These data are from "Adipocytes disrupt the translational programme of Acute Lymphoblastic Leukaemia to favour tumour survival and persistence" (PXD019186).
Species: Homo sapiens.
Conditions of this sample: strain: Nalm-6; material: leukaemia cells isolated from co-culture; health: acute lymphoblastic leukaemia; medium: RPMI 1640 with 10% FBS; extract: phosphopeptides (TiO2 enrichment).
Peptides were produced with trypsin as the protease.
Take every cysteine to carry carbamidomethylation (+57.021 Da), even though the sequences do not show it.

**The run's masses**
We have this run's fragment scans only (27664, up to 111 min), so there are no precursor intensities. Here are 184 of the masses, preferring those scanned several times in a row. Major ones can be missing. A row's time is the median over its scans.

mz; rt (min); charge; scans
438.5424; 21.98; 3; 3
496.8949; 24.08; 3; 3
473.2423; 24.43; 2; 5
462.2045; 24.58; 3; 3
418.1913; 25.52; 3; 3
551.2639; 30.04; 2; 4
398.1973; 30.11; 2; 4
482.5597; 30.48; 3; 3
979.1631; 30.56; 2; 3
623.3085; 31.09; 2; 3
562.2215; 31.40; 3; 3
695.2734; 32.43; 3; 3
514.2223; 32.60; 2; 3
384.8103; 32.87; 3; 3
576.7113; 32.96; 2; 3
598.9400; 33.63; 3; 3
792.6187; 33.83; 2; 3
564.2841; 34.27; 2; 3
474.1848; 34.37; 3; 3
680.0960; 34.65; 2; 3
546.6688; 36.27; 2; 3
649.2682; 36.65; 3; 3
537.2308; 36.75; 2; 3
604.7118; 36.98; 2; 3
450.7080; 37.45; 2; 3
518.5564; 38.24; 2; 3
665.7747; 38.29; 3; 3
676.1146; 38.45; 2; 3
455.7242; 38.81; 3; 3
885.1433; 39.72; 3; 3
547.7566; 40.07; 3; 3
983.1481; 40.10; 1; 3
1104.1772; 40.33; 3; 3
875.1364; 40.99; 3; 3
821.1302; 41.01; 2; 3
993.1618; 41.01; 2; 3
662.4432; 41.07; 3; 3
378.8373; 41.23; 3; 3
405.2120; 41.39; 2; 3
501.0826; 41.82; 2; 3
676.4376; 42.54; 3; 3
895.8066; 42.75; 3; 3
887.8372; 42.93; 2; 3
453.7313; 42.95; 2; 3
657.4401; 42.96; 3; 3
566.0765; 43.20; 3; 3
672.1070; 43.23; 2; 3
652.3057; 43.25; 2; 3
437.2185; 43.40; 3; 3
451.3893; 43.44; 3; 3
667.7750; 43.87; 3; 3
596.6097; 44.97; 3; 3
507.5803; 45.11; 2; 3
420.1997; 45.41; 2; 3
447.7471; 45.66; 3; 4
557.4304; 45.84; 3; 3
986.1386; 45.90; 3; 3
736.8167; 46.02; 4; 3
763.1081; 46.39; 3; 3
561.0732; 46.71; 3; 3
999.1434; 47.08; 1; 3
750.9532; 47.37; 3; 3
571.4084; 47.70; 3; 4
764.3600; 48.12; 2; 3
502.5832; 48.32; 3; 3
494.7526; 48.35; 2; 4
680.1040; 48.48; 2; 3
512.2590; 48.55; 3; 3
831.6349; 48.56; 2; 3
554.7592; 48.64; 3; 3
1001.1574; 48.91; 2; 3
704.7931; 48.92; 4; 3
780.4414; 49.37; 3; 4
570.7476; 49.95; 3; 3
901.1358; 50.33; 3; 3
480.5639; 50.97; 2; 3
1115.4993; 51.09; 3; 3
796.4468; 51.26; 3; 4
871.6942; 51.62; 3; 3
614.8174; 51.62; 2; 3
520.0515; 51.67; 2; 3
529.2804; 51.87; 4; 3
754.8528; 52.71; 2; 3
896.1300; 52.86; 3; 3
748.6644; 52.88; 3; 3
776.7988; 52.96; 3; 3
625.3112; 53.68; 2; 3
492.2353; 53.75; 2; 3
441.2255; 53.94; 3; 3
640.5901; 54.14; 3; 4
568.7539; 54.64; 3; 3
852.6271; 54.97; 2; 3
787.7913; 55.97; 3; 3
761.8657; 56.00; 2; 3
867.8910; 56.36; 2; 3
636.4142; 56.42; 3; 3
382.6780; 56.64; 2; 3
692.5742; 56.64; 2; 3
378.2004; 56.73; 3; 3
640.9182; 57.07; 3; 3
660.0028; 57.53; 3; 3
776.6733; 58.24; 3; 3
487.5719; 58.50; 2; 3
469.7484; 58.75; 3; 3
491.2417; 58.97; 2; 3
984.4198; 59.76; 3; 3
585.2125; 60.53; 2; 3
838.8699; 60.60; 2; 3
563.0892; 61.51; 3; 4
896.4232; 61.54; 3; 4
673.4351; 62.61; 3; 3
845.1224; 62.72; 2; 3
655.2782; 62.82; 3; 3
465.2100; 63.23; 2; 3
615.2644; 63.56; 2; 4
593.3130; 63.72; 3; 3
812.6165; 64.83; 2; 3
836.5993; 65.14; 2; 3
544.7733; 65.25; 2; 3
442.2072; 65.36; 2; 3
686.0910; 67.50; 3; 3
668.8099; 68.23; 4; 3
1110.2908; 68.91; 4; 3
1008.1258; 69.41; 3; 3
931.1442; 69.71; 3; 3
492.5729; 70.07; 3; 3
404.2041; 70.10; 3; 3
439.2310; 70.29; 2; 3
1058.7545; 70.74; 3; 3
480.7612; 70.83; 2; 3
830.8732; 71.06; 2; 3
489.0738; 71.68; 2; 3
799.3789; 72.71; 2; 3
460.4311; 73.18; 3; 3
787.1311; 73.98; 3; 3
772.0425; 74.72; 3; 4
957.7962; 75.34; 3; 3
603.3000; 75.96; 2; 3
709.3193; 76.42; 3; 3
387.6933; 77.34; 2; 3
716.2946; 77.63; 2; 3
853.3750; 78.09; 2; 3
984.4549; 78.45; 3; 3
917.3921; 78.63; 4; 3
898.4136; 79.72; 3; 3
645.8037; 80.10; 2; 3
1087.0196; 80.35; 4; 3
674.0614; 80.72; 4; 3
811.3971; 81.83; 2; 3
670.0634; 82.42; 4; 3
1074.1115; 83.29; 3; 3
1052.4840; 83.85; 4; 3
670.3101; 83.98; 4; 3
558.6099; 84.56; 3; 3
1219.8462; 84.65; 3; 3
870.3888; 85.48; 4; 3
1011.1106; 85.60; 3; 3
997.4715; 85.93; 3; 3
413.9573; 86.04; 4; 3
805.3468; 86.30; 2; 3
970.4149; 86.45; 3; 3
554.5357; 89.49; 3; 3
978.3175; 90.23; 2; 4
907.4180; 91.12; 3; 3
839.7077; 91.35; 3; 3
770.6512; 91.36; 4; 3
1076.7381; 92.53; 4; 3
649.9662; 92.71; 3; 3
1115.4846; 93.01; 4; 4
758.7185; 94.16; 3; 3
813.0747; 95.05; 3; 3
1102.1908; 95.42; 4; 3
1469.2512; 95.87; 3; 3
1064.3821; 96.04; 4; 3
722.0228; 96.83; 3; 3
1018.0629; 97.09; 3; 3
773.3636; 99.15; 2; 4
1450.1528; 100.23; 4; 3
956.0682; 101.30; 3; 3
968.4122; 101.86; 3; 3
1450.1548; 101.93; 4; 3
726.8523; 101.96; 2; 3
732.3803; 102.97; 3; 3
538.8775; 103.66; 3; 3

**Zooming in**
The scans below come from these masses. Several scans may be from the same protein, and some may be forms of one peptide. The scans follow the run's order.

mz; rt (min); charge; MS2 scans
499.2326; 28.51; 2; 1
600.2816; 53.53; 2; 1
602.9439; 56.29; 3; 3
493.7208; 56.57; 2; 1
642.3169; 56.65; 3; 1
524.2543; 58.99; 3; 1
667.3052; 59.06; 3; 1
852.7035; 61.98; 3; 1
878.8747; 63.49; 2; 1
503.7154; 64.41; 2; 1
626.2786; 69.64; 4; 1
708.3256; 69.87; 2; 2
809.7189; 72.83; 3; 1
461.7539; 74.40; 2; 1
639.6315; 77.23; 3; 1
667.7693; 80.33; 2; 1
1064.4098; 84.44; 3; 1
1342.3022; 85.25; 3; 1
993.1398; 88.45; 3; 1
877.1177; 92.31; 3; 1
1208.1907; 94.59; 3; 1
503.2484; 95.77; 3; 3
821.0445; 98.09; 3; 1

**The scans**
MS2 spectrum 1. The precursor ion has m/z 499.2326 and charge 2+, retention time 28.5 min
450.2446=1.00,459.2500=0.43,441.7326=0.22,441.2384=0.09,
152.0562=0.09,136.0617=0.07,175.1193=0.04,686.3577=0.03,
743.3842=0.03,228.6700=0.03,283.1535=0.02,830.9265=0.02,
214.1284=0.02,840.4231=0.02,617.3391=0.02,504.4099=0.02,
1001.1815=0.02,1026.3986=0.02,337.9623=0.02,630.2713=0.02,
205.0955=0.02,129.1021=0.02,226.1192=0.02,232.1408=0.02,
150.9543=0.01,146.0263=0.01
Top hit: not identified

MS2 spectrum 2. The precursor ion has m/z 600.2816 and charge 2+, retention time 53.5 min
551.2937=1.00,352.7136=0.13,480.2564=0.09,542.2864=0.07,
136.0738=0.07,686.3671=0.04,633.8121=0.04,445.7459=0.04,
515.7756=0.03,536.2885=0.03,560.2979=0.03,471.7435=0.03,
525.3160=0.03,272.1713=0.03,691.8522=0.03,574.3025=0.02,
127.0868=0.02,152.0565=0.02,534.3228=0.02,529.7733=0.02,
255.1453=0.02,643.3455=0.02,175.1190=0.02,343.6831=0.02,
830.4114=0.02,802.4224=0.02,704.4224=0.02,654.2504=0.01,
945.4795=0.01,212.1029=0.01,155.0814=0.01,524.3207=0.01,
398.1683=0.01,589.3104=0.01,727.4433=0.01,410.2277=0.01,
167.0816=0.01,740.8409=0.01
Top hit: AAS(ph)ADYLRPR, probability 99%
Protein: Eukaryotic translation initiation factor 4E transporter (EIF4ENIF1, Q9NRA8)
Annotation: 136.0738 [immonium Y], 175.1190 [y1+], 212.1029 [b3-H3PO4+], 255.1453 [y2-NH3+], 272.1713 [y2+], 352.7136 [y5++], 398.1683 [b5-H3PO4+], 410.2277 [y6++], 445.7459 [y7++], 480.2564 [y8-H3PO4++], 515.7756 [y9-H3PO4++], 551.2937 [precursor-H3PO4++], 704.4224 [y5+], 802.4224 [y6-NH3+], 830.4114 [b8-H3PO4+]

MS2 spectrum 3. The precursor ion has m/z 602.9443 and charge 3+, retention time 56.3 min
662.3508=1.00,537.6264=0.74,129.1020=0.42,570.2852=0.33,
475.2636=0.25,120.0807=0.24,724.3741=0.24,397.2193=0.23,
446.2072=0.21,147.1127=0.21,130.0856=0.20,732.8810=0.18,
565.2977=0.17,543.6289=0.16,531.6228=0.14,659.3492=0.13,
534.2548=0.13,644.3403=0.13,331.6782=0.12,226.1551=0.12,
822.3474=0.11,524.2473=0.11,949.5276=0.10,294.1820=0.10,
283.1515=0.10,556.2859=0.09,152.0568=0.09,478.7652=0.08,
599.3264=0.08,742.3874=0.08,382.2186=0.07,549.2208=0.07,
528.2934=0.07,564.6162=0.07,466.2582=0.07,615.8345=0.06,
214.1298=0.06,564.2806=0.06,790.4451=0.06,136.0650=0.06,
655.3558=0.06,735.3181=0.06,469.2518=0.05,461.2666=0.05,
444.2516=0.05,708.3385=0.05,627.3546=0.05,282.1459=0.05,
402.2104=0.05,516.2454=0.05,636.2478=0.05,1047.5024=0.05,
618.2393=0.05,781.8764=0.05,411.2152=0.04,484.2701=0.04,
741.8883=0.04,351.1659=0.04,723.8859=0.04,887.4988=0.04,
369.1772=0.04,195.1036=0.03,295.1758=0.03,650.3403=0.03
Top hit: RGS(ph)VSSVS(ph)PKPPSSFK, probability 90% / RGSVS(ph)SVS(ph)PKPPSSFK, probability 5%
Protein: Denticleless protein homolog (DTL, Q9NZJ0)
Annotation (first sequence): 120.0807 [immonium F], 129.1020 [y1-H2O+], 130.0856 [y1-NH3+], 147.1127 [y1+], 214.1298 [b2+], 226.1551 [internal PK], 282.1459 [internal PPS], 283.1515 [y5++], 294.1820 [y2+], 331.6782 [y6++], 369.1772 [internal PPSS], 382.2186 [b4-H3PO4+], 444.2516 [y8++], 469.2518 [b5-H3PO4+], 478.7652 [y9-H3PO4++], 516.2454 [internal PPSSF], 524.2473 [b10-H3PO4++], 528.2934 [y10-H3PO4++], 549.2208 [b5-H2O+], 556.2859 [b6-H3PO4+], 565.2977 [y5+], 570.2852 [precursor-H3PO4+++], 636.2478 [b6-H2O+], 644.3403 [y6-H2O+], 655.3558 [b7-H3PO4+], 662.3508 [y6+], 708.3385 [b14-H3PO4++], 735.3181 [b7-H2O+], 781.8764 [b15-H3PO4++], 790.4451 [y7+], 822.3474 [b8-H3PO4+], 887.4988 [y8+], 1047.5024 [b10-H3PO4+]

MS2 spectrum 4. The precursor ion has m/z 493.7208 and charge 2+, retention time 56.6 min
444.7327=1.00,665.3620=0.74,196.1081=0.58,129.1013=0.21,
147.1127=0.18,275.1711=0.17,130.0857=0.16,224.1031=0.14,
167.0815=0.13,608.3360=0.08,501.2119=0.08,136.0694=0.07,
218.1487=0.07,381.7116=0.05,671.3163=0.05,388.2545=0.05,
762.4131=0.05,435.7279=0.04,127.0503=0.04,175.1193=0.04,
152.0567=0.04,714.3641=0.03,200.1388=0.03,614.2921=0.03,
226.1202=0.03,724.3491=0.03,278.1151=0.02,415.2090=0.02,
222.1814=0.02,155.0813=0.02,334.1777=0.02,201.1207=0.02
Top hit: GS(ph)PGGYLGAK, probability 99%
Protein: Glycylpeptide N-tetradecanoyltransferase 2 (NMT2, O60551)
Annotation: 127.0503 [b2-H3PO4+], 129.1013 [y1-H2O+], 130.0857 [y1-NH3+], 147.1127 [y1+], 155.0813 [internal PG], 200.1388 [y2-H2O+], 201.1207 [y2-NH3+], 218.1487 [y2+], 224.1031 [b3-H3PO4+], 275.1711 [y3+], 278.1151 [internal GGY], 334.1777 [internal GYL], 381.7116 [y8++], 388.2545 [y4+], 444.7327 [precursor-H3PO4++], 501.2119 [b6-H3PO4+], 608.3360 [y6+], 614.2921 [b7-H3PO4+], 665.3620 [y7+], 671.3163 [b8-H3PO4+], 762.4131 [y8+]

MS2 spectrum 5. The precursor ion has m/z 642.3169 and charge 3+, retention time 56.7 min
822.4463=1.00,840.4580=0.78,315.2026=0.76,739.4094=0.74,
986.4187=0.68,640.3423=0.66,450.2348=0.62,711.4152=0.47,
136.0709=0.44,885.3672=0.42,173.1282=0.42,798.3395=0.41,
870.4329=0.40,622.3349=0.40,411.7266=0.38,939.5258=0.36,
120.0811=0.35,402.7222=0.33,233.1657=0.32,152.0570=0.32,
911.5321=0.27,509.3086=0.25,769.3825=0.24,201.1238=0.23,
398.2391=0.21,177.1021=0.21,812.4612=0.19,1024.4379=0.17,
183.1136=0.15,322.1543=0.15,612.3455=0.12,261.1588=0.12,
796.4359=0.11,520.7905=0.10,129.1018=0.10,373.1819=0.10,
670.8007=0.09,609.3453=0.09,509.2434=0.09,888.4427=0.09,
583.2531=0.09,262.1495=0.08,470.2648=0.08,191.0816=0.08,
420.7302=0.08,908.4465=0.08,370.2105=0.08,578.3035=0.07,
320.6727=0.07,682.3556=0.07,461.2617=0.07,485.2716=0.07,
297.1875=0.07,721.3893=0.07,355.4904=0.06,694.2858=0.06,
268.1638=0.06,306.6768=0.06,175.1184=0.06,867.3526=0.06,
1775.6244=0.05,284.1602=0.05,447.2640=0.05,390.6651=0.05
Top hit: ESRPGLVTVTSSQST(ph)PAK, probability 85% / ESRPGLVTVTSSQS(ph)TPAK, probability 10%
Protein: Denticleless protein homolog (DTL, Q9NZJ0)
Annotation (first sequence): 129.1018 [y1-H2O+], 201.1238 [y2-NH3+], 268.1638 [internal PGL], 315.2026 [y3+], 320.6727 [b6++], 370.2105 [b7++], 373.1819 [b3+], 390.6651 [y7-H2O++], 398.2391 [y4-H3PO4+], 411.7266 [b8-H2O++], 420.7302 [b8++], 461.2617 [b9-H2O++], 470.2648 [b9++], 485.2716 [y5-H3PO4+], 509.2434 [b5-H2O+], 520.7905 [b10++], 583.2531 [y5+], 612.3455 [a6+], 622.3349 [b6-H2O+], 640.3423 [b6+], 694.2858 [y6-NH3+], 711.4152 [a7+], 739.4094 [b7+], 798.3395 [y7+], 812.4612 [a8+], 822.4463 [b8-H2O+], 840.4580 [b8+], 867.3526 [y8-H2O+], 885.3672 [y8+], 888.4427 [y9-H3PO4+], 911.5321 [a9+], 939.5258 [b9+], 986.4187 [y9+]

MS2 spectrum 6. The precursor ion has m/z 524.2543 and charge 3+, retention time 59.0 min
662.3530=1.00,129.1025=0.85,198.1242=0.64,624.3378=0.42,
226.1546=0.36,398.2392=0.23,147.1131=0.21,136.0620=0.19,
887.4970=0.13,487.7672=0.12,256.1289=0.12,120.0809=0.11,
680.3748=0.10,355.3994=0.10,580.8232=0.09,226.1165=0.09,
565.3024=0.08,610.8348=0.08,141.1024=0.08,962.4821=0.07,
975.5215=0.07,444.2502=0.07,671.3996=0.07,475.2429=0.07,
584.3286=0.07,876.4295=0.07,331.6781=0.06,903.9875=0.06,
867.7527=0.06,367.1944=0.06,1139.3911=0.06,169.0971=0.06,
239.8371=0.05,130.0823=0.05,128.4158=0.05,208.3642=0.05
Relative to scan 3, the neutral mass is about 236.07 Da lighter. Shared peaks include scan 3's y1+, y5+, y6+, y6++, y8+ and y8++.
Top hit: GS(ph)VSSVSPKPPSSFK, probability 95%
Protein: Denticleless protein homolog (DTL, Q9NZJ0)
Annotation: 120.0809 [immonium F], 129.1025 [y1-H2O+], 147.1131 [y1+], 226.1165 [b3-H3PO4+], 331.6781 [y6++], 444.2502 [y8++], 487.7672 [y9++], 565.3024 [y5+], 580.8232 [y11++], 624.3378 [y12++], 662.3530 [y6+], 887.4970 [y8+]

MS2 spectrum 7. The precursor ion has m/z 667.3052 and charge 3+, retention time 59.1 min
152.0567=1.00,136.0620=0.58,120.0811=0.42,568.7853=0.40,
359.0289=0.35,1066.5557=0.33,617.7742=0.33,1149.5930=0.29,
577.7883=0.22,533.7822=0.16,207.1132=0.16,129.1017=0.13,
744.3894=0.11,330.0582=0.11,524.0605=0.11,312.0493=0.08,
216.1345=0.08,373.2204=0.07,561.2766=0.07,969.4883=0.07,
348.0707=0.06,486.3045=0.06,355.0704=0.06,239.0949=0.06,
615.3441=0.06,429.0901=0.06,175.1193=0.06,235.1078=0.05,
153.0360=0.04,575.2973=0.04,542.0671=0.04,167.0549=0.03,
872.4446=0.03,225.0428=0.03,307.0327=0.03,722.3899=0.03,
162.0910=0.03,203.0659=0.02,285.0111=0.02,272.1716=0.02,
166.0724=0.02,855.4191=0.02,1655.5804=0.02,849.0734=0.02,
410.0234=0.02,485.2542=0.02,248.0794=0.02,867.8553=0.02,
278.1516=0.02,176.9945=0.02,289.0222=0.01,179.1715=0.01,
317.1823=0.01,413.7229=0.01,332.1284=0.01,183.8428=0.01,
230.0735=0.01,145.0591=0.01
Top hit: FSDSTSKT(ph)PPQEELPTR, probability 95%
Protein: DNA endonuclease RBBP8 (RBBP8, Q99708)
Annotation: 120.0811 [immonium F], 175.1193 [y1+], 207.1132 [a2+], 235.1078 [b2+], 317.1823 [internal TSK], 332.1284 [b3-H2O+], 373.2204 [y3+], 485.2542 [y8++], 486.3045 [y4+], 533.7822 [y9++], 575.2973 [y10-H3PO4++], 615.3441 [y5+], 744.3894 [y6+], 855.4191 [y7-NH3+], 872.4446 [y7+], 1066.5557 [y9+], 1149.5930 [y10-H3PO4+]

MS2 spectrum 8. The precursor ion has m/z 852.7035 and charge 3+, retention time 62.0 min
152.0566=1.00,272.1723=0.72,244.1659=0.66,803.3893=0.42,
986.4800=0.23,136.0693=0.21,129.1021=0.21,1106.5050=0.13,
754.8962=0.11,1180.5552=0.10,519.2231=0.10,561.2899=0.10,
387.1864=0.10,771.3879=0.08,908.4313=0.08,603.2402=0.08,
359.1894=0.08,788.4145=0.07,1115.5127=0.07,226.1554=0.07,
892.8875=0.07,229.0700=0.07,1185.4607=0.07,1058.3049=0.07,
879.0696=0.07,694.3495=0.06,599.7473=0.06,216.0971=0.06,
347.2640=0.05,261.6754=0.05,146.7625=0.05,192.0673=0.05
Top hit: KPLHADMDTNGYET(ph)DNLTTDPK, probability 80% / KPLHADMDTNGY(ph)ETDNLTTDPK, probability 5% / anything else, probability 15%
Protein: Mesoderm induction early response protein 1 (MIER1, Q8N108)
Annotation (first sequence): 129.1021 [y1-H2O+], 226.1554 [b2+], 244.1659 [y2+], 359.1894 [y3+], 561.2899 [y5+], 771.3879 [y7-NH3+], 788.4145 [y7+], 892.8875 [b16-H3PO4++], 908.4313 [b8+], 986.4800 [y9-H3PO4+], 1106.5050 [b10-NH3+], 1115.5127 [y10-H3PO4+], 1180.5552 [b11+]

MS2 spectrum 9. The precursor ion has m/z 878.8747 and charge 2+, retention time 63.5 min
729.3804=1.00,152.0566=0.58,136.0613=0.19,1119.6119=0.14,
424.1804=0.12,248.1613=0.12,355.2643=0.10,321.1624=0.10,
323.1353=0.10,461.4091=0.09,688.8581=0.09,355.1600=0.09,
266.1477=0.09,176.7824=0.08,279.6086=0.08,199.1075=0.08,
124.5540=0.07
Top hit: TPSSS(ph)PPIT(ph)PPASETK, probability 45% / TPS(ph)SSPPIT(ph)PPASETK, probability 15% / TPSS(ph)SPPIT(ph)PPASETK, probability 15% / T(ph)PSSSPPIT(ph)PPASETK, probability 5% / anything else, probability 20%
Protein: Denticleless protein homolog (DTL, Q9NZJ0), if the peptide is right
Annotation (first sequence): 199.1075 [b2+], 248.1613 [y2+], 266.1477 [internal PPA], 355.1600 [b4-H2O+], 729.3804 [y7+], 1119.6119 [y11-H3PO4+]

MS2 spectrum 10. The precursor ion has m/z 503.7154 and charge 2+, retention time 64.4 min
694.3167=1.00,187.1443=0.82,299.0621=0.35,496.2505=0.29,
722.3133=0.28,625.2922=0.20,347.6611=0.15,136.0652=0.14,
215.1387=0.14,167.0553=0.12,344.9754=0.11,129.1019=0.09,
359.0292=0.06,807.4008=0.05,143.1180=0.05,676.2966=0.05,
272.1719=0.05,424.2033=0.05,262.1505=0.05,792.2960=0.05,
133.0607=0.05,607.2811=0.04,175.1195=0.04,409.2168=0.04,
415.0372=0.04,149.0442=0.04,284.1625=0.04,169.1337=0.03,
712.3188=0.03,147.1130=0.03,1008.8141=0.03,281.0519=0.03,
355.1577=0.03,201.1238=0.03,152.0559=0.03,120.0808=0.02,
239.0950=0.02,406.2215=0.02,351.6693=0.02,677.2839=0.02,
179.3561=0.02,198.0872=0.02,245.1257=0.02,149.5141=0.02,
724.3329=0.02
Top hit: TLS(ph)ESFSR, probability 99%
Protein: Cyclin-dependent kinase 14 (CDK14, O94921)
Annotation: 120.0808 [immonium F], 175.1195 [y1+], 187.1443 [a2+], 215.1387 [b2+], 245.1257 [y2-NH3+], 262.1505 [y2+], 284.1625 [b3-H3PO4+], 347.6611 [y6-H3PO4++], 409.2168 [y3+], 496.2505 [y4+], 607.2811 [y5-H2O+], 625.2922 [y5+], 694.3167 [y6-H3PO4+], 792.2960 [y6+], 807.4008 [y7-H3PO4+]

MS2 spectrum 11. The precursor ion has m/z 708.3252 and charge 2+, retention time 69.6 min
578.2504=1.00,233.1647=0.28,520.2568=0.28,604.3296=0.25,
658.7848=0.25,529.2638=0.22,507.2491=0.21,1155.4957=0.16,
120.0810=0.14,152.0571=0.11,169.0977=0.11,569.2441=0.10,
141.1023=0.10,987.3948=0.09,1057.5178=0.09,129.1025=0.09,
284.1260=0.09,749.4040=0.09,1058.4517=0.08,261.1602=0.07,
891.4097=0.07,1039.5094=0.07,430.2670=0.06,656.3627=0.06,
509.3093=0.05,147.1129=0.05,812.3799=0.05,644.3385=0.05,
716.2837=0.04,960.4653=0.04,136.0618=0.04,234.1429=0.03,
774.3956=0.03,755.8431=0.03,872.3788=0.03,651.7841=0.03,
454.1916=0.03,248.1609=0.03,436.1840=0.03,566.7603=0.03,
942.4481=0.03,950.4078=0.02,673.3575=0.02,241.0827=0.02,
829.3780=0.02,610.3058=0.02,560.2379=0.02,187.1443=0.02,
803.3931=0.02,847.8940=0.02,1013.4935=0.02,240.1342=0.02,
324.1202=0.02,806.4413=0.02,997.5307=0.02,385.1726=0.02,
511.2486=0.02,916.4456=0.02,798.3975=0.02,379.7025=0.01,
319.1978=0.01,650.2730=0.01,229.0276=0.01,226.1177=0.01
Top hit: LFPADTS(ph)PSTATK, probability 90% / LFPADT(ph)SPSTATK, probability 10%
Protein: Zinc finger CCHC domain-containing protein 8 (ZCCHC8, Q6NZY4)
Annotation (first sequence): 120.0810 [immonium F], 129.1025 [y1-H2O+], 141.1023 [internal PA-CO], 147.1129 [y1+], 169.0977 [internal PA], 233.1647 [a2+], 248.1609 [y2+], 261.1602 [b2+], 284.1260 [internal PAD], 319.1978 [y3+], 385.1726 [internal PADT], 529.2638 [y11-H3PO4++], 569.2441 [y11-H2O++], 578.2504 [y11++], 604.3296 [y6+], 651.7841 [y12++], 673.3575 [y7-H3PO4+], 774.3956 [y8-H3PO4+], 872.3788 [y8+], 960.4653 [y10-H3PO4+], 987.3948 [y9+], 1057.5178 [y11-H3PO4+], 1155.4957 [y11+]

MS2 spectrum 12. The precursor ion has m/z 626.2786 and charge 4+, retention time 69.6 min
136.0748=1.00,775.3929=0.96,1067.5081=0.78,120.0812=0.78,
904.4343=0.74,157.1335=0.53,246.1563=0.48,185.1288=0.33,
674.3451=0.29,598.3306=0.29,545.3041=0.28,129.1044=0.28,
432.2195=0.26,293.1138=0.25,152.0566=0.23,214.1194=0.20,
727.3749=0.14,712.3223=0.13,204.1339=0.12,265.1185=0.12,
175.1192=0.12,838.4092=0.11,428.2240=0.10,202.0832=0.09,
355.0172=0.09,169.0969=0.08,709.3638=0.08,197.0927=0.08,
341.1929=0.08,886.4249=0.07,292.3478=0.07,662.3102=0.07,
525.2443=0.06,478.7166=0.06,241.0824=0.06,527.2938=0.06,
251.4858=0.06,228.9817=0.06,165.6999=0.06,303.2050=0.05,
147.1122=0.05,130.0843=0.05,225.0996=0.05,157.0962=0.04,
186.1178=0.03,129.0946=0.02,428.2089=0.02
Top hit: VNSNGKES(ph)PGSSEFFQEAVSHGK, probability 55% / VNSNGKESPGSS(ph)EFFQEAVSHGK, probability 10% / VNSNGKESPGS(ph)SEFFQEAVSHGK, probability 10% / VNS(ph)NGKESPGSSEFFQEAVSHGK, probability 10%
Protein: Mesoderm induction early response protein 1 (MIER1, Q8N108)
Annotation (first sequence): 120.0812 [immonium F], 130.0843 [y1-NH3+], 147.1122 [y1+], 197.0927 [b2-NH3+], 204.1339 [y2+], 214.1194 [b2+], 341.1929 [y3+], 428.2240 [y4+], 527.2938 [y5+], 598.3306 [y6+], 709.3638 [y7-H2O+], 712.3223 [b7-NH3+], 727.3749 [y7+], 838.4092 [y8-NH3+]

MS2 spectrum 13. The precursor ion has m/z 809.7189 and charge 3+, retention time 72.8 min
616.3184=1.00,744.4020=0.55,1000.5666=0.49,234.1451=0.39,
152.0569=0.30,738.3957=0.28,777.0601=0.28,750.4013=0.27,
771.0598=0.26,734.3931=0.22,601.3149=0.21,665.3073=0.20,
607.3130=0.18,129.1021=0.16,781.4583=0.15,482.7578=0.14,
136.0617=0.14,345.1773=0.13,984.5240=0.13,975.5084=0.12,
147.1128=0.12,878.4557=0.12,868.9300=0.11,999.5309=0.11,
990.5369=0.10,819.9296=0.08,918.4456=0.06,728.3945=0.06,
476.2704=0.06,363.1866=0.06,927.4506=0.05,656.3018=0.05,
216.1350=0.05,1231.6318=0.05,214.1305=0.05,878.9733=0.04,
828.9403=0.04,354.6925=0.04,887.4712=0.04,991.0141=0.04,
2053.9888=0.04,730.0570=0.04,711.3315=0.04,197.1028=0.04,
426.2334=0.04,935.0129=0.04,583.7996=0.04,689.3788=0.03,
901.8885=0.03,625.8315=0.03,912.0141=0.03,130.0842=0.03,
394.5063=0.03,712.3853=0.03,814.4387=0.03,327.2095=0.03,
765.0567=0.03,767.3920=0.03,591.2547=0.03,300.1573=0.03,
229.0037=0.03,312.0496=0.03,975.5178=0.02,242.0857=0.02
Top hit: GRLPNNSS(ph)RPST(ph)PTINVLESK, probability 35% / GRLPNNS(ph)SRPST(ph)PTINVLESK, probability 35% / GRLPNNSS(ph)RPS(ph)TPTINVLESK, probability 10% / GRLPNNS(ph)SRPS(ph)TPTINVLESK, probability 10%
Protein: Histone-lysine N-methyltransferase EZH2 (EZH2, Q15910)
Annotation (first sequence): 129.1021 [y1-H2O+], 130.0842 [y1-NH3+], 147.1128 [y1+], 197.1028 [b2-NH3+], 214.1305 [b2+], 216.1350 [y2-H2O+], 234.1451 [y2+], 327.2095 [b3+], 345.1773 [y3-H2O+], 363.1866 [y3+], 426.2334 [internal PTIN], 476.2704 [y4+], 482.7578 [b9-H3PO4++], 665.3073 [b12-H3PO4++], 689.3788 [y6+], 777.0601 [precursor-H3PO4+++], 927.4506 [b17-H3PO4++], 1000.5666 [y9+]

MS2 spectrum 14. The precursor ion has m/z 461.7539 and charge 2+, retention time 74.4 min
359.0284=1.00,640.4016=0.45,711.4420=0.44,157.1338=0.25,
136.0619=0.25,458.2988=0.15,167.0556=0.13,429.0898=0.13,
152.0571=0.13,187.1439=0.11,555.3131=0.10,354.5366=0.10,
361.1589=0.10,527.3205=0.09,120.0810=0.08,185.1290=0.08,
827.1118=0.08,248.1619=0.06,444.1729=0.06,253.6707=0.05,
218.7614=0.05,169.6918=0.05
Top hit: IALS(ph)PITK, probability 99%
Protein: Nuclear pore complex protein Nup133 (NUP133, Q8WUM0)
Annotation: 157.1338 [a2+], 185.1290 [b2+], 248.1619 [y2+], 458.2988 [y4+], 527.3205 [y5-H3PO4+], 640.4016 [y6-H3PO4+], 711.4420 [y7-H3PO4+]

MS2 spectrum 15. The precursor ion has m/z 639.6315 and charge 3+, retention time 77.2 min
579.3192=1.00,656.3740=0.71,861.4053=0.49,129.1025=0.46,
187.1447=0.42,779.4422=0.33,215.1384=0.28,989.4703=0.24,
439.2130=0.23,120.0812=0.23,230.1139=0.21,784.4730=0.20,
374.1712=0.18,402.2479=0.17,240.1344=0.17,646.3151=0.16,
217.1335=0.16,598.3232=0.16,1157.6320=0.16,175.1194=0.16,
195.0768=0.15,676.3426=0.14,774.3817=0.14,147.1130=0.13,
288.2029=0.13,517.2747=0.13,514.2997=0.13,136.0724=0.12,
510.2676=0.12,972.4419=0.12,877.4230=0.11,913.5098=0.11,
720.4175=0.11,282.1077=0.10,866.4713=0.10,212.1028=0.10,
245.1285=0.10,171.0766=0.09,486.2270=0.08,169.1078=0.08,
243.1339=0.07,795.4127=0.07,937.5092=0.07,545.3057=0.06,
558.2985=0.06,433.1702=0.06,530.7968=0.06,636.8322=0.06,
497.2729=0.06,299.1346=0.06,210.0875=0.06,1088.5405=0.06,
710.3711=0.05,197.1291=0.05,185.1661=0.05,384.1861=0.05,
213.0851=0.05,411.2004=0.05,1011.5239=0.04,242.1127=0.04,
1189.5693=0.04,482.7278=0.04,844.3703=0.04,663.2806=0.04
Top hit: TQS(ph)TFDPFEKPANQVK, probability 85% / TQST(ph)FDPFEKPANQVK, probability 15%
Protein: Cyclin-dependent kinase 14 (CDK14, O94921)
Annotation (first sequence): 120.0812 [immonium F], 129.1025 [y1-H2O+], 147.1130 [y1+], 212.1028 [b2-H2O+], 213.0851 [b2-NH3+], 230.1139 [b2+], 299.1346 [b3-H3PO4+], 374.1712 [internal PFE], 411.2004 [internal PANQ], 510.2676 [internal PANQV], 530.7968 [y9++], 579.3192 [y10++], 636.8322 [y11++], 656.3740 [y6+], 710.3711 [y12++], 784.4730 [y7+], 913.5098 [y8+], 1157.6320 [y10+]
Likely interfering peptide: TLTGTAALTVQSQEDNLR, 3+, precursor 640.00. Ions: 175.1194 [y1+], 215.1384 [b2+], 288.2029 [y2+], 402.2479 [y3+], 517.2747 [y4+], 646.3151 [y5+], 861.4053 [y7+], 989.4703 [y8+], 1088.5405 [y9+]

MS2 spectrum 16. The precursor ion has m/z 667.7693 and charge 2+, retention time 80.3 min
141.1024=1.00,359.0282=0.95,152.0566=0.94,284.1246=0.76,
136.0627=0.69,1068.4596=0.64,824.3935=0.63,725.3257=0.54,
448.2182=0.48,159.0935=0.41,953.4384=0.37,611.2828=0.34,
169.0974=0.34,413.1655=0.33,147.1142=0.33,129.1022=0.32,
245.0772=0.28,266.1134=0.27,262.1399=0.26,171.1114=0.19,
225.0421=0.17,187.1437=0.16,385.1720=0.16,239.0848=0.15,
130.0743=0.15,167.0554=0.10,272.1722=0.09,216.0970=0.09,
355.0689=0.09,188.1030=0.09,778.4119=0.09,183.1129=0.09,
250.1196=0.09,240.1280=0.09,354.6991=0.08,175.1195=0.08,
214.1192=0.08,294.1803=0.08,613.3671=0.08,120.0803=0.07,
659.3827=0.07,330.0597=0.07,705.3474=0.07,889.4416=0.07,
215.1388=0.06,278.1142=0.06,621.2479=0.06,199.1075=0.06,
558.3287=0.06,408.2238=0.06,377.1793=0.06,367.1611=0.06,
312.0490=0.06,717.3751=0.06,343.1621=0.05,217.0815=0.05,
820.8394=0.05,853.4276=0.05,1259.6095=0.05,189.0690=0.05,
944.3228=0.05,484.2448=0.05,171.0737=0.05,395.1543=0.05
Top hit: S(ph)VDEVNYWDK, probability 99%
Protein: 2-oxoisovalerate dehydrogenase subunit alpha, mitochondrial (BCKDHA, P12694)
Annotation: 129.1022 [y1-H2O+], 147.1142 [y1+], 159.0935 [immonium W], 169.0974 [b2-H3PO4+], 214.1192 [internal VN], 217.0815 [internal DE-CO], 245.0772 [internal DE], 250.1196 [internal NY-CO], 262.1399 [y2+], 278.1142 [internal NY], 284.1246 [b3-H3PO4+], 343.1621 [internal EVN], 377.1793 [internal VNY], 413.1655 [b4-H3PO4+], 448.2182 [y3+], 611.2828 [y4+], 725.3257 [y5+], 824.3935 [y6+], 953.4384 [y7+], 1068.4596 [y8+]

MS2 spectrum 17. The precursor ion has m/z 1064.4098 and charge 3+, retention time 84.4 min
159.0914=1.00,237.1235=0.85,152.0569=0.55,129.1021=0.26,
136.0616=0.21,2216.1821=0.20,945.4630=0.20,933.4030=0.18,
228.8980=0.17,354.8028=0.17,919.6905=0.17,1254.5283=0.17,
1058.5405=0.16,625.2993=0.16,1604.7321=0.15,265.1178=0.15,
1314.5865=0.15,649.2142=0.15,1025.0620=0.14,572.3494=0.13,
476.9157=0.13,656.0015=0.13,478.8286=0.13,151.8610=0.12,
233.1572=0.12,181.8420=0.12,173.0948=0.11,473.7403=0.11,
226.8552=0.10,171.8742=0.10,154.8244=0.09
Top hit: TYWNDSCGEDMEAS(ph)DYELEDETRPAK, probability 45% / TYWNDS(ph)CGEDMEASDYELEDETRPAK, probability 10% / anything else, probability 45%
Protein: Wee1-like protein kinase (WEE1, P30291), if the peptide is right
Annotation (first sequence): 129.1021 [y1-H2O+], 159.0914 [immonium W], 237.1235 [a2+], 265.1178 [b2+], 572.3494 [y5+], 933.4030 [y16-H3PO4++], 945.4630 [y8+], 1058.5405 [y9+]

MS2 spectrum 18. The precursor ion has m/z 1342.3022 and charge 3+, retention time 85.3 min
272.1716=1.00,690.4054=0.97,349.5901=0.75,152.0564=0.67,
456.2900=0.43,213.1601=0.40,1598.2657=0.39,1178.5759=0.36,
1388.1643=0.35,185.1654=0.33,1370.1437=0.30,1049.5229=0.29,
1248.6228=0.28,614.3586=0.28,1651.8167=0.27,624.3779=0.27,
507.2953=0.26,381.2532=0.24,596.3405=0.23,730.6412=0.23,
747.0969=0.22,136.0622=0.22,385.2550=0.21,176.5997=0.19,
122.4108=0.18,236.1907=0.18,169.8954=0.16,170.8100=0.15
Top hit: IVVGSSVAPGNTAPSPSSPTS(ph)PTSDATTSLEMNNPHAIPR, probability 15% / IVVGSSVAPGNTAPS(ph)PSSPTSPTSDATTSLEMNNPHAIPR, probability 15% / IVVGSSVAPGNTAPSPSS(ph)PTSPTSDATTSLEMNNPHAIPR, probability 10% / anything else, probability 60%
Protein: Protein numb homolog (NUMB, P49757), if the peptide is right
Annotation (first sequence): 185.1654 [a2+], 213.1601 [b2+], 272.1716 [y2+], 385.2550 [y3+], 624.3779 [b7-H2O+], 690.4054 [y6+], 1049.5229 [y9+], 1178.5759 [y10+], 1651.8167 [y15+]

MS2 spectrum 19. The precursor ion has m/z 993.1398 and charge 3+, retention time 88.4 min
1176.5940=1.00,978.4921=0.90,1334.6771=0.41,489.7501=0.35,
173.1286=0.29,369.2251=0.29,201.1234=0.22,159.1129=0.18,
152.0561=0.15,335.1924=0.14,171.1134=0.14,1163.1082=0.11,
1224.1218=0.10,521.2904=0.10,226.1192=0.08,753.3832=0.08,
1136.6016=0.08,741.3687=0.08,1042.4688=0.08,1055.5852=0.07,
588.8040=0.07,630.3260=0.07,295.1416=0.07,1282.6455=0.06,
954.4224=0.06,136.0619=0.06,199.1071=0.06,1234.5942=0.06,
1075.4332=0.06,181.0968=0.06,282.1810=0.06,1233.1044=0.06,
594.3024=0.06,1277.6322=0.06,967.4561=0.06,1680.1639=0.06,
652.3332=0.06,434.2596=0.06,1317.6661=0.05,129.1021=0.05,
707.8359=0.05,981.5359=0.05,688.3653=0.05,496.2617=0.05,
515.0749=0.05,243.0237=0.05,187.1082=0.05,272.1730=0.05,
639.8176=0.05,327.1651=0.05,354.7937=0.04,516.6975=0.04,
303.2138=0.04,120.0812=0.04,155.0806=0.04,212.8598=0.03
Top hit: LSVGS(ph)VTSRPST(ph)PTLGTPTPQTMSVSTK, probability 25% / LSVGSVTS(ph)RPST(ph)PTLGTPTPQTMSVSTK, probability 15% / LSVGSVT(ph)SRPST(ph)PTLGTPTPQTMSVSTK, probability 15% / LSVGS(ph)VTSRPS(ph)TPTLGTPTPQTMSVSTK, probability 10% / anything else, probability 35%
Protein: Transcription initiation factor TFIID subunit 9 (TAF9, Q16594), if the peptide is right
Annotation (first sequence): 129.1021 [y1-H2O+], 159.1129 [internal SV-CO], 171.1134 [internal LG], 173.1286 [a2+], 181.0968 [internal PT-H2O], 187.1082 [internal SV], 199.1071 [internal PT], 201.1234 [b2+], 226.1192 [internal PQ], 282.1810 [b3-H2O+], 327.1651 [internal TPQ], 335.1924 [y3+], 434.2596 [y4+], 489.7501 [y9++], 521.2904 [y5+], 588.8040 [y11++], 630.3260 [y12-H2O++], 652.3332 [y6+], 753.3832 [y7+], 967.4561 [b9+], 978.4921 [y9+], 1176.5940 [y11+], 1234.5942 [b12-H3PO4+], 1277.6322 [y12+], 1334.6771 [y13+]

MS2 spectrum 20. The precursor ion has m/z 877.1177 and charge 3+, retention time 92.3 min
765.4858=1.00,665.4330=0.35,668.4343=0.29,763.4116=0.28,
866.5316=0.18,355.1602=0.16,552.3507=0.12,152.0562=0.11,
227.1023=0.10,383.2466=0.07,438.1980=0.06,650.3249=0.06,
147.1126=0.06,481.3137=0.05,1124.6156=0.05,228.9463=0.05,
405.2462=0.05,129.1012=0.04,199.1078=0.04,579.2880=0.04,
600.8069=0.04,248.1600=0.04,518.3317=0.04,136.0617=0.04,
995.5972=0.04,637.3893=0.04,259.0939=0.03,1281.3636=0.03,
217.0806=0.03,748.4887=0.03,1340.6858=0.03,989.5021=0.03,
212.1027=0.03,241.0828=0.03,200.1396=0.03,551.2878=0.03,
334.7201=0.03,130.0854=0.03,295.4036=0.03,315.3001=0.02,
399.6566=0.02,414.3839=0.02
Top hit: KAS(ph)LVALPEQTASEEETPPPLLTK, probability 99%
Protein: Apoptotic chromatin condensation inducer in the nucleus (ACIN1, Q9UKV3)
Annotation: 129.1012 [y1-H2O+], 130.0854 [y1-NH3+], 147.1126 [y1+], 199.1078 [internal TP], 200.1396 [b2+], 217.0806 [internal SE], 227.1023 [internal PE], 241.0828 [internal EE-H2O], 248.1600 [y2+], 259.0939 [internal EE], 334.7201 [y6++], 355.1602 [internal PEQ], 383.2466 [y7++], 405.2462 [internal PPPL], 481.3137 [b5-H3PO4+], 518.3317 [internal PPPLL], 552.3507 [b6-H3PO4+], 579.2880 [b5+], 600.8069 [b11-H2O++], 650.3249 [b6+], 665.4330 [b7-H3PO4+], 668.4343 [y6+], 763.4116 [b7+], 765.4858 [y7+], 866.5316 [y8+], 989.5021 [b9+], 1124.6156 [y10+], 1340.6858 [y12+]

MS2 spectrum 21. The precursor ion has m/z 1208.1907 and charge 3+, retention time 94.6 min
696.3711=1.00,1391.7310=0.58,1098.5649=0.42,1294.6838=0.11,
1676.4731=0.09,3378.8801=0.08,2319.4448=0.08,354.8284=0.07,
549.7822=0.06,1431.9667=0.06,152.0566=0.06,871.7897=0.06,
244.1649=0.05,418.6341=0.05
Top hit: unassigned

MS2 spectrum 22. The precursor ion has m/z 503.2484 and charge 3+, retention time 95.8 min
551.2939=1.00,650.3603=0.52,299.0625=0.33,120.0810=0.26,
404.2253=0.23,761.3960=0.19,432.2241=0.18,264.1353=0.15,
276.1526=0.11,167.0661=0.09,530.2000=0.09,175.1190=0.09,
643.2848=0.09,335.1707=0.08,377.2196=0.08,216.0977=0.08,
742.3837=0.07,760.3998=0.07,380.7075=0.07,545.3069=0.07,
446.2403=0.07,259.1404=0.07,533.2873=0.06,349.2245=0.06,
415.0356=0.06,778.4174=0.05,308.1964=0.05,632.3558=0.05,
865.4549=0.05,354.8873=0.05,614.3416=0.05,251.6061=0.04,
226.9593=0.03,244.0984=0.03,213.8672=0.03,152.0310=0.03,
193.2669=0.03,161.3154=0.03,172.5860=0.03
Top hit: APS(ph)PPLSQVFQTR, probability 99%
Protein: Eukaryotic translation initiation factor 4E transporter (EIF4ENIF1, Q9NRA8)
Annotation: 120.0810 [immonium F], 175.1190 [y1+], 216.0977 [internal SQ], 259.1404 [y2-NH3+], 276.1526 [y4++], 308.1964 [internal PPL], 335.1707 [b4-H3PO4+], 380.7075 [y6-H2O++], 404.2253 [y3+], 432.2241 [b5-H3PO4+], 530.2000 [b5+], 533.2873 [y4-H2O+], 545.3069 [b6-H3PO4+], 551.2939 [y4+], 632.3558 [y5-H2O+], 643.2848 [b6+], 650.3603 [y5+], 760.3998 [b8-H3PO4+], 761.3960 [y6-NH3+], 778.4174 [y6+], 865.4549 [y7+]

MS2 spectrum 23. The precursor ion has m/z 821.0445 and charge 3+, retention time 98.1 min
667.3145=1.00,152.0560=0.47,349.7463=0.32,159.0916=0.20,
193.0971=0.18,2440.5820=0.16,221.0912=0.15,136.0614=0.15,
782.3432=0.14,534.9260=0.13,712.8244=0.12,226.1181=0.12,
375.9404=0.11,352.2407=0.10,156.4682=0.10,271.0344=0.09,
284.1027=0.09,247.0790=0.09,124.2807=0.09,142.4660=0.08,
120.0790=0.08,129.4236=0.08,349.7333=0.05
Top hit: GYIWNYGAIPQTWEDPGHNDK, probability 60% / anything else, probability 40%
Protein: Inorganic pyrophosphatase (PPA1, Q15181), if the peptide is right
Annotation: 159.0916 [immonium W], 193.0971 [a2+], 221.0912 [b2+], 226.1181 [internal PQ], 667.3145 [y6+], 782.3432 [y7+]

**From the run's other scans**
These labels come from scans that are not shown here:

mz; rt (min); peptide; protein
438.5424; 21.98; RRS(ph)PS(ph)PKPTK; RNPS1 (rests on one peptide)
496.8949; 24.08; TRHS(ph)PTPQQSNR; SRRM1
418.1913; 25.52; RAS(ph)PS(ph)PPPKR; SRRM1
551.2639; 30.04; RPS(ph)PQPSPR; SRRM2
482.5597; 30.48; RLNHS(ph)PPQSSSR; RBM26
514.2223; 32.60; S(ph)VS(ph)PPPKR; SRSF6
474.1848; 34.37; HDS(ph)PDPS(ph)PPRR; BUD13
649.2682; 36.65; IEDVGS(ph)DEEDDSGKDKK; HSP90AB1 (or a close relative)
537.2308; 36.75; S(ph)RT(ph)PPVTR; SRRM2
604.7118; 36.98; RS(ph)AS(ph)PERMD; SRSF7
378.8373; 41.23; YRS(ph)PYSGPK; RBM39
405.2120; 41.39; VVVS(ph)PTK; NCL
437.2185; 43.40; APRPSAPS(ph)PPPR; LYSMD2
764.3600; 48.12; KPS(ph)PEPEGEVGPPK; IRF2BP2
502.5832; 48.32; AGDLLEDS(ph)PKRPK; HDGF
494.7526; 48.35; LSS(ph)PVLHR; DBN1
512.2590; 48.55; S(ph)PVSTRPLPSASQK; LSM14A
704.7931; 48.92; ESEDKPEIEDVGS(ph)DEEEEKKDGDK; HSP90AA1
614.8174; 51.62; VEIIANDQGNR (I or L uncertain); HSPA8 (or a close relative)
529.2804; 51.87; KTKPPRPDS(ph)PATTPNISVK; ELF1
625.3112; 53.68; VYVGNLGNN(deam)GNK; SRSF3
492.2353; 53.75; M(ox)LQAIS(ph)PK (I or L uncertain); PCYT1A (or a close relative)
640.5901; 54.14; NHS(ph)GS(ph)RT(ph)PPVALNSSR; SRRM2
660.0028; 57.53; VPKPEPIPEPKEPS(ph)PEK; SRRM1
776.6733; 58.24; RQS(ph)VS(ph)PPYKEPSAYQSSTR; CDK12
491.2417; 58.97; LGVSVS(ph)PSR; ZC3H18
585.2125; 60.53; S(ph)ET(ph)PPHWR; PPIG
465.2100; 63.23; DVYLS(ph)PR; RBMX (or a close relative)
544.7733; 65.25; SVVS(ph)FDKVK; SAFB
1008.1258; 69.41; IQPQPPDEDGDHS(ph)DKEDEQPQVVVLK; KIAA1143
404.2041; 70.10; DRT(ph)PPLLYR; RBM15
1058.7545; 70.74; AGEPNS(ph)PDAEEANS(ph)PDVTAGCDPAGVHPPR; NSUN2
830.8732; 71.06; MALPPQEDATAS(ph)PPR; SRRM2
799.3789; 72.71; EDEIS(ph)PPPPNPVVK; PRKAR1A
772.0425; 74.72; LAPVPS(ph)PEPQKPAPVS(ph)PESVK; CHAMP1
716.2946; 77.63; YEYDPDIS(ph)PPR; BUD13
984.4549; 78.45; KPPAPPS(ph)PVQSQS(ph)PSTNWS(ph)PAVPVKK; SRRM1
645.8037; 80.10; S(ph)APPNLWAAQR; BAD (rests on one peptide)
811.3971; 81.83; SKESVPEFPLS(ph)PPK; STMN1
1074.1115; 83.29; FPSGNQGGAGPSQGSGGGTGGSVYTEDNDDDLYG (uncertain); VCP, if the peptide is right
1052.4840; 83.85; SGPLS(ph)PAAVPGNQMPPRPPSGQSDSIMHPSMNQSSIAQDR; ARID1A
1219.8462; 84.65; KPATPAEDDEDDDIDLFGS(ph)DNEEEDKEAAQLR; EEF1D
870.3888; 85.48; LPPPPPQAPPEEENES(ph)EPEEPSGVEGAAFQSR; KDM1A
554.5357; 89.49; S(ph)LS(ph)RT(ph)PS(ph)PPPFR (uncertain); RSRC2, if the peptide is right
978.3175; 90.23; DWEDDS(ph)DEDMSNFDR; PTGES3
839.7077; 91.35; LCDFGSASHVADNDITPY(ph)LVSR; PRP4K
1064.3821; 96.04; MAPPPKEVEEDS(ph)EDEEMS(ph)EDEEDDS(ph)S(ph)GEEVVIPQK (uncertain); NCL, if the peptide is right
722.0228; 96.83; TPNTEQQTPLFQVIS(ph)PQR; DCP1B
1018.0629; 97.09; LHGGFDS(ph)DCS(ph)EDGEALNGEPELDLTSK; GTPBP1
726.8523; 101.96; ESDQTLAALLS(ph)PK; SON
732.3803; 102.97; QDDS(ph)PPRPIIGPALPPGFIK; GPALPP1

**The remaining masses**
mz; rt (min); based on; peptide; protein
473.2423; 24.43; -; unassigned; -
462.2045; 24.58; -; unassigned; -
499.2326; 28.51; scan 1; unassigned; -
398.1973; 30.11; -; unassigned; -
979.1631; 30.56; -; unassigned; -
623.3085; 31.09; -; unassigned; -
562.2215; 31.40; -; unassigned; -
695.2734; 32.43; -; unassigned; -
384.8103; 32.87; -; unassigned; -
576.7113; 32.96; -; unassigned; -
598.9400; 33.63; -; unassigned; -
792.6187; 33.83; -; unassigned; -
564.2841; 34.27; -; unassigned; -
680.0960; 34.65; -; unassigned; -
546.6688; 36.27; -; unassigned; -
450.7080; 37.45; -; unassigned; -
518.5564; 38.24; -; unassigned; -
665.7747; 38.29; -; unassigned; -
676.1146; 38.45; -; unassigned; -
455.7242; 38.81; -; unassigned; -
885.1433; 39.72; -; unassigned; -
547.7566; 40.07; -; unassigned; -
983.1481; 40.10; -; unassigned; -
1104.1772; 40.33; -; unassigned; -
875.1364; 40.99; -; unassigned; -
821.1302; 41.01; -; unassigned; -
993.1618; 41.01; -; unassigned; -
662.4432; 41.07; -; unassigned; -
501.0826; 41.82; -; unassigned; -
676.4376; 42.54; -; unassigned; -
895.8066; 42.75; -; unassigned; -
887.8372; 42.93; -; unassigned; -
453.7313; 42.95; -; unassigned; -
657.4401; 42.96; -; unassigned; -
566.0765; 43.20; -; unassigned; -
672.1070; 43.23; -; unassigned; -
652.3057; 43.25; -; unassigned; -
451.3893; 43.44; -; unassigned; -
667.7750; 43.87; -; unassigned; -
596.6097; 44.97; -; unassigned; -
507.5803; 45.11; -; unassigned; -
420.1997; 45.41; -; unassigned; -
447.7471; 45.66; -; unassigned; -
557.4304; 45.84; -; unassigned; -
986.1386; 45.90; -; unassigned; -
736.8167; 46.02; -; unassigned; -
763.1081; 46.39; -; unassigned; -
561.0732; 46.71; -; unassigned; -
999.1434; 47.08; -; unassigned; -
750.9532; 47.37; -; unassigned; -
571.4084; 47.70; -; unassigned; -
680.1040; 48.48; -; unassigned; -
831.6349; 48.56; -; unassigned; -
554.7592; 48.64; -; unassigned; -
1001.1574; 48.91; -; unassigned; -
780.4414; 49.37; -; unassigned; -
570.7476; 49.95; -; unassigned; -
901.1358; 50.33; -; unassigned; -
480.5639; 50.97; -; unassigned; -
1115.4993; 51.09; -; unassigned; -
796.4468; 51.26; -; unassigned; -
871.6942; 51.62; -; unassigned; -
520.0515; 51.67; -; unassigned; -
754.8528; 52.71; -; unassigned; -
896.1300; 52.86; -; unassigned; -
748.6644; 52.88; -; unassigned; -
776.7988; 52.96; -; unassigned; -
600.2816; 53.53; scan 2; AAS(ph)ADYLRPR; EIF4ENIF1
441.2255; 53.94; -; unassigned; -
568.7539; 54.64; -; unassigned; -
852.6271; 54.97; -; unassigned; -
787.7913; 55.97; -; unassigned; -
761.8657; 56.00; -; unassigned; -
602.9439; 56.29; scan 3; RGS(ph)VSSVS(ph)PKPPSSFK (site uncertain); DTL
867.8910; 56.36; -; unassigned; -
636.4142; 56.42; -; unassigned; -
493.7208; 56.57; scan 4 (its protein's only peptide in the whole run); GS(ph)PGGYLGAK; NMT2 (rests on one peptide)
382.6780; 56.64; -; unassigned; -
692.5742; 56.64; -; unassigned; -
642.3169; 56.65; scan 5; ESRPGLVTVTSSQST(ph)PAK (site uncertain); DTL
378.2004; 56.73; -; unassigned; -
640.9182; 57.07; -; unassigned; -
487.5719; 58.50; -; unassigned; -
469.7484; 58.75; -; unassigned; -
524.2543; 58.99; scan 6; GS(ph)VSSVSPKPPSSFK; DTL
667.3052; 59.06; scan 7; FSDSTSKT(ph)PPQEELPTR; RBBP8
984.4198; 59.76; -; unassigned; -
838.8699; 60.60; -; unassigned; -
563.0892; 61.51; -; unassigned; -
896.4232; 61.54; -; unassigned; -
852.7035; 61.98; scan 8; KPLHADMDTNGYET(ph)DNLTTDPK (site uncertain); MIER1
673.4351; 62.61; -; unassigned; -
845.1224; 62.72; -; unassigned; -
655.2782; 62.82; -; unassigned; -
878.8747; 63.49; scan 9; TPSSS(ph)PPIT(ph)PPASETK (only a guess); DTL, if the peptide is right
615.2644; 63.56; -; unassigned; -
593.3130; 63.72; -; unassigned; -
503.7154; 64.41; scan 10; TLS(ph)ESFSR; CDK14
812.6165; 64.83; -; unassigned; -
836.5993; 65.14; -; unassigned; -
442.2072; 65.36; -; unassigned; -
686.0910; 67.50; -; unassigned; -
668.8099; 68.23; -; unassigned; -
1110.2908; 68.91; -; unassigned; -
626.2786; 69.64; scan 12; VNSNGKES(ph)PGSSEFFQEAVSHGK (site uncertain); MIER1
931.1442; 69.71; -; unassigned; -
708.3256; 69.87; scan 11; LFPADTS(ph)PSTATK (site uncertain); ZCCHC8
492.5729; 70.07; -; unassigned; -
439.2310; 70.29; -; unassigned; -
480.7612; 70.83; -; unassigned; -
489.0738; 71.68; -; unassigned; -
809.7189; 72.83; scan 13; GRLPNNSS(ph)RPST(ph)PTINVLESK (site uncertain); EZH2
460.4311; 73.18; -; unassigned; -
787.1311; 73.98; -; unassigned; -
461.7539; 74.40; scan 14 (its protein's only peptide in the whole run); IALS(ph)PITK; NUP133 (rests on one peptide)
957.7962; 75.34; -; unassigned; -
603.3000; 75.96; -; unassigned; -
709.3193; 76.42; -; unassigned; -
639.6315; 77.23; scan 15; TQS(ph)TFDPFEKPANQVK (site uncertain); CDK14
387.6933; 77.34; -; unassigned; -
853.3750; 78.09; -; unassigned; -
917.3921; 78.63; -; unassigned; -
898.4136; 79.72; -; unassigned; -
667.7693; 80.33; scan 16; S(ph)VDEVNYWDK; BCKDHA
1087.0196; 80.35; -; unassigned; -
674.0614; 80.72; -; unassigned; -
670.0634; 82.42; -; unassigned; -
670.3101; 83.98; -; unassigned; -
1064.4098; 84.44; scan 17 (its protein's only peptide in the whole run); TYWNDSCGEDMEAS(ph)DYELEDETRPAK (only a guess); WEE1, if the peptide is right (rests on one peptide)
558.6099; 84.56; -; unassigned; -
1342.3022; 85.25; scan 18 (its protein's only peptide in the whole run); IVVGSSVAPGNTAPSPSSPTS(ph)PTSDATTSLEMNNPHAIPR (only a guess); NUMB, if the peptide is right (rests on one peptide)
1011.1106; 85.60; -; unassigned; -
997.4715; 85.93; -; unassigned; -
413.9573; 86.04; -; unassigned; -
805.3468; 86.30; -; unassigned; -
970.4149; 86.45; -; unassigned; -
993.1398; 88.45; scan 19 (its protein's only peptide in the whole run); LSVGS(ph)VTSRPST(ph)PTLGTPTPQTMSVSTK (only a guess); TAF9, if the peptide is right (rests on one peptide)
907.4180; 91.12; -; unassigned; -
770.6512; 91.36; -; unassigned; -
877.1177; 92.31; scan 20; KAS(ph)LVALPEQTASEEETPPPLLTK; ACIN1
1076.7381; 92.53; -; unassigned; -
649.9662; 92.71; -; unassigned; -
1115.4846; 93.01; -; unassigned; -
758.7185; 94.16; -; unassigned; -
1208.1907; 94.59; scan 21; unassigned; -
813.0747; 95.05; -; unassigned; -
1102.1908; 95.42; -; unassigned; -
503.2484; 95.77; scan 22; APS(ph)PPLSQVFQTR; EIF4ENIF1
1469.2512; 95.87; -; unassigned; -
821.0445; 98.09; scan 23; GYIWNYGAIPQTWEDPGHNDK (uncertain); PPA1, if the peptide is right
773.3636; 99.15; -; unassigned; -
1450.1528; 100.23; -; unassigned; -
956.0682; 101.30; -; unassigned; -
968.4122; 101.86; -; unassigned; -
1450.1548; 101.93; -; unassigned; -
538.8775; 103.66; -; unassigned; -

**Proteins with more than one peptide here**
- Scans 2 and 22: 2 peptides of Eukaryotic translation initiation factor 4E transporter (EIF4ENIF1, Q9NRA8). These scans cover residues 562-584 of its 985 residues.
- Scans 3, 5 and 6: 3 peptides of Denticleless protein homolog (DTL, Q9NZJ0). These scans cover residues 415-432 and 483-498 of its 730 residues. Scan 9 may belong here too.
- Scans 8 and 12: 2 peptides of Mesoderm induction early response protein 1 (MIER1, Q8N108). These scans cover residues 435-456 and 481-503 of its 512 residues.
- Scans 10 and 15: 2 peptides of Cyclin-dependent kinase 14 (CDK14, O94921). These scans cover residues 22-29 and 76-91 of its 469 residues.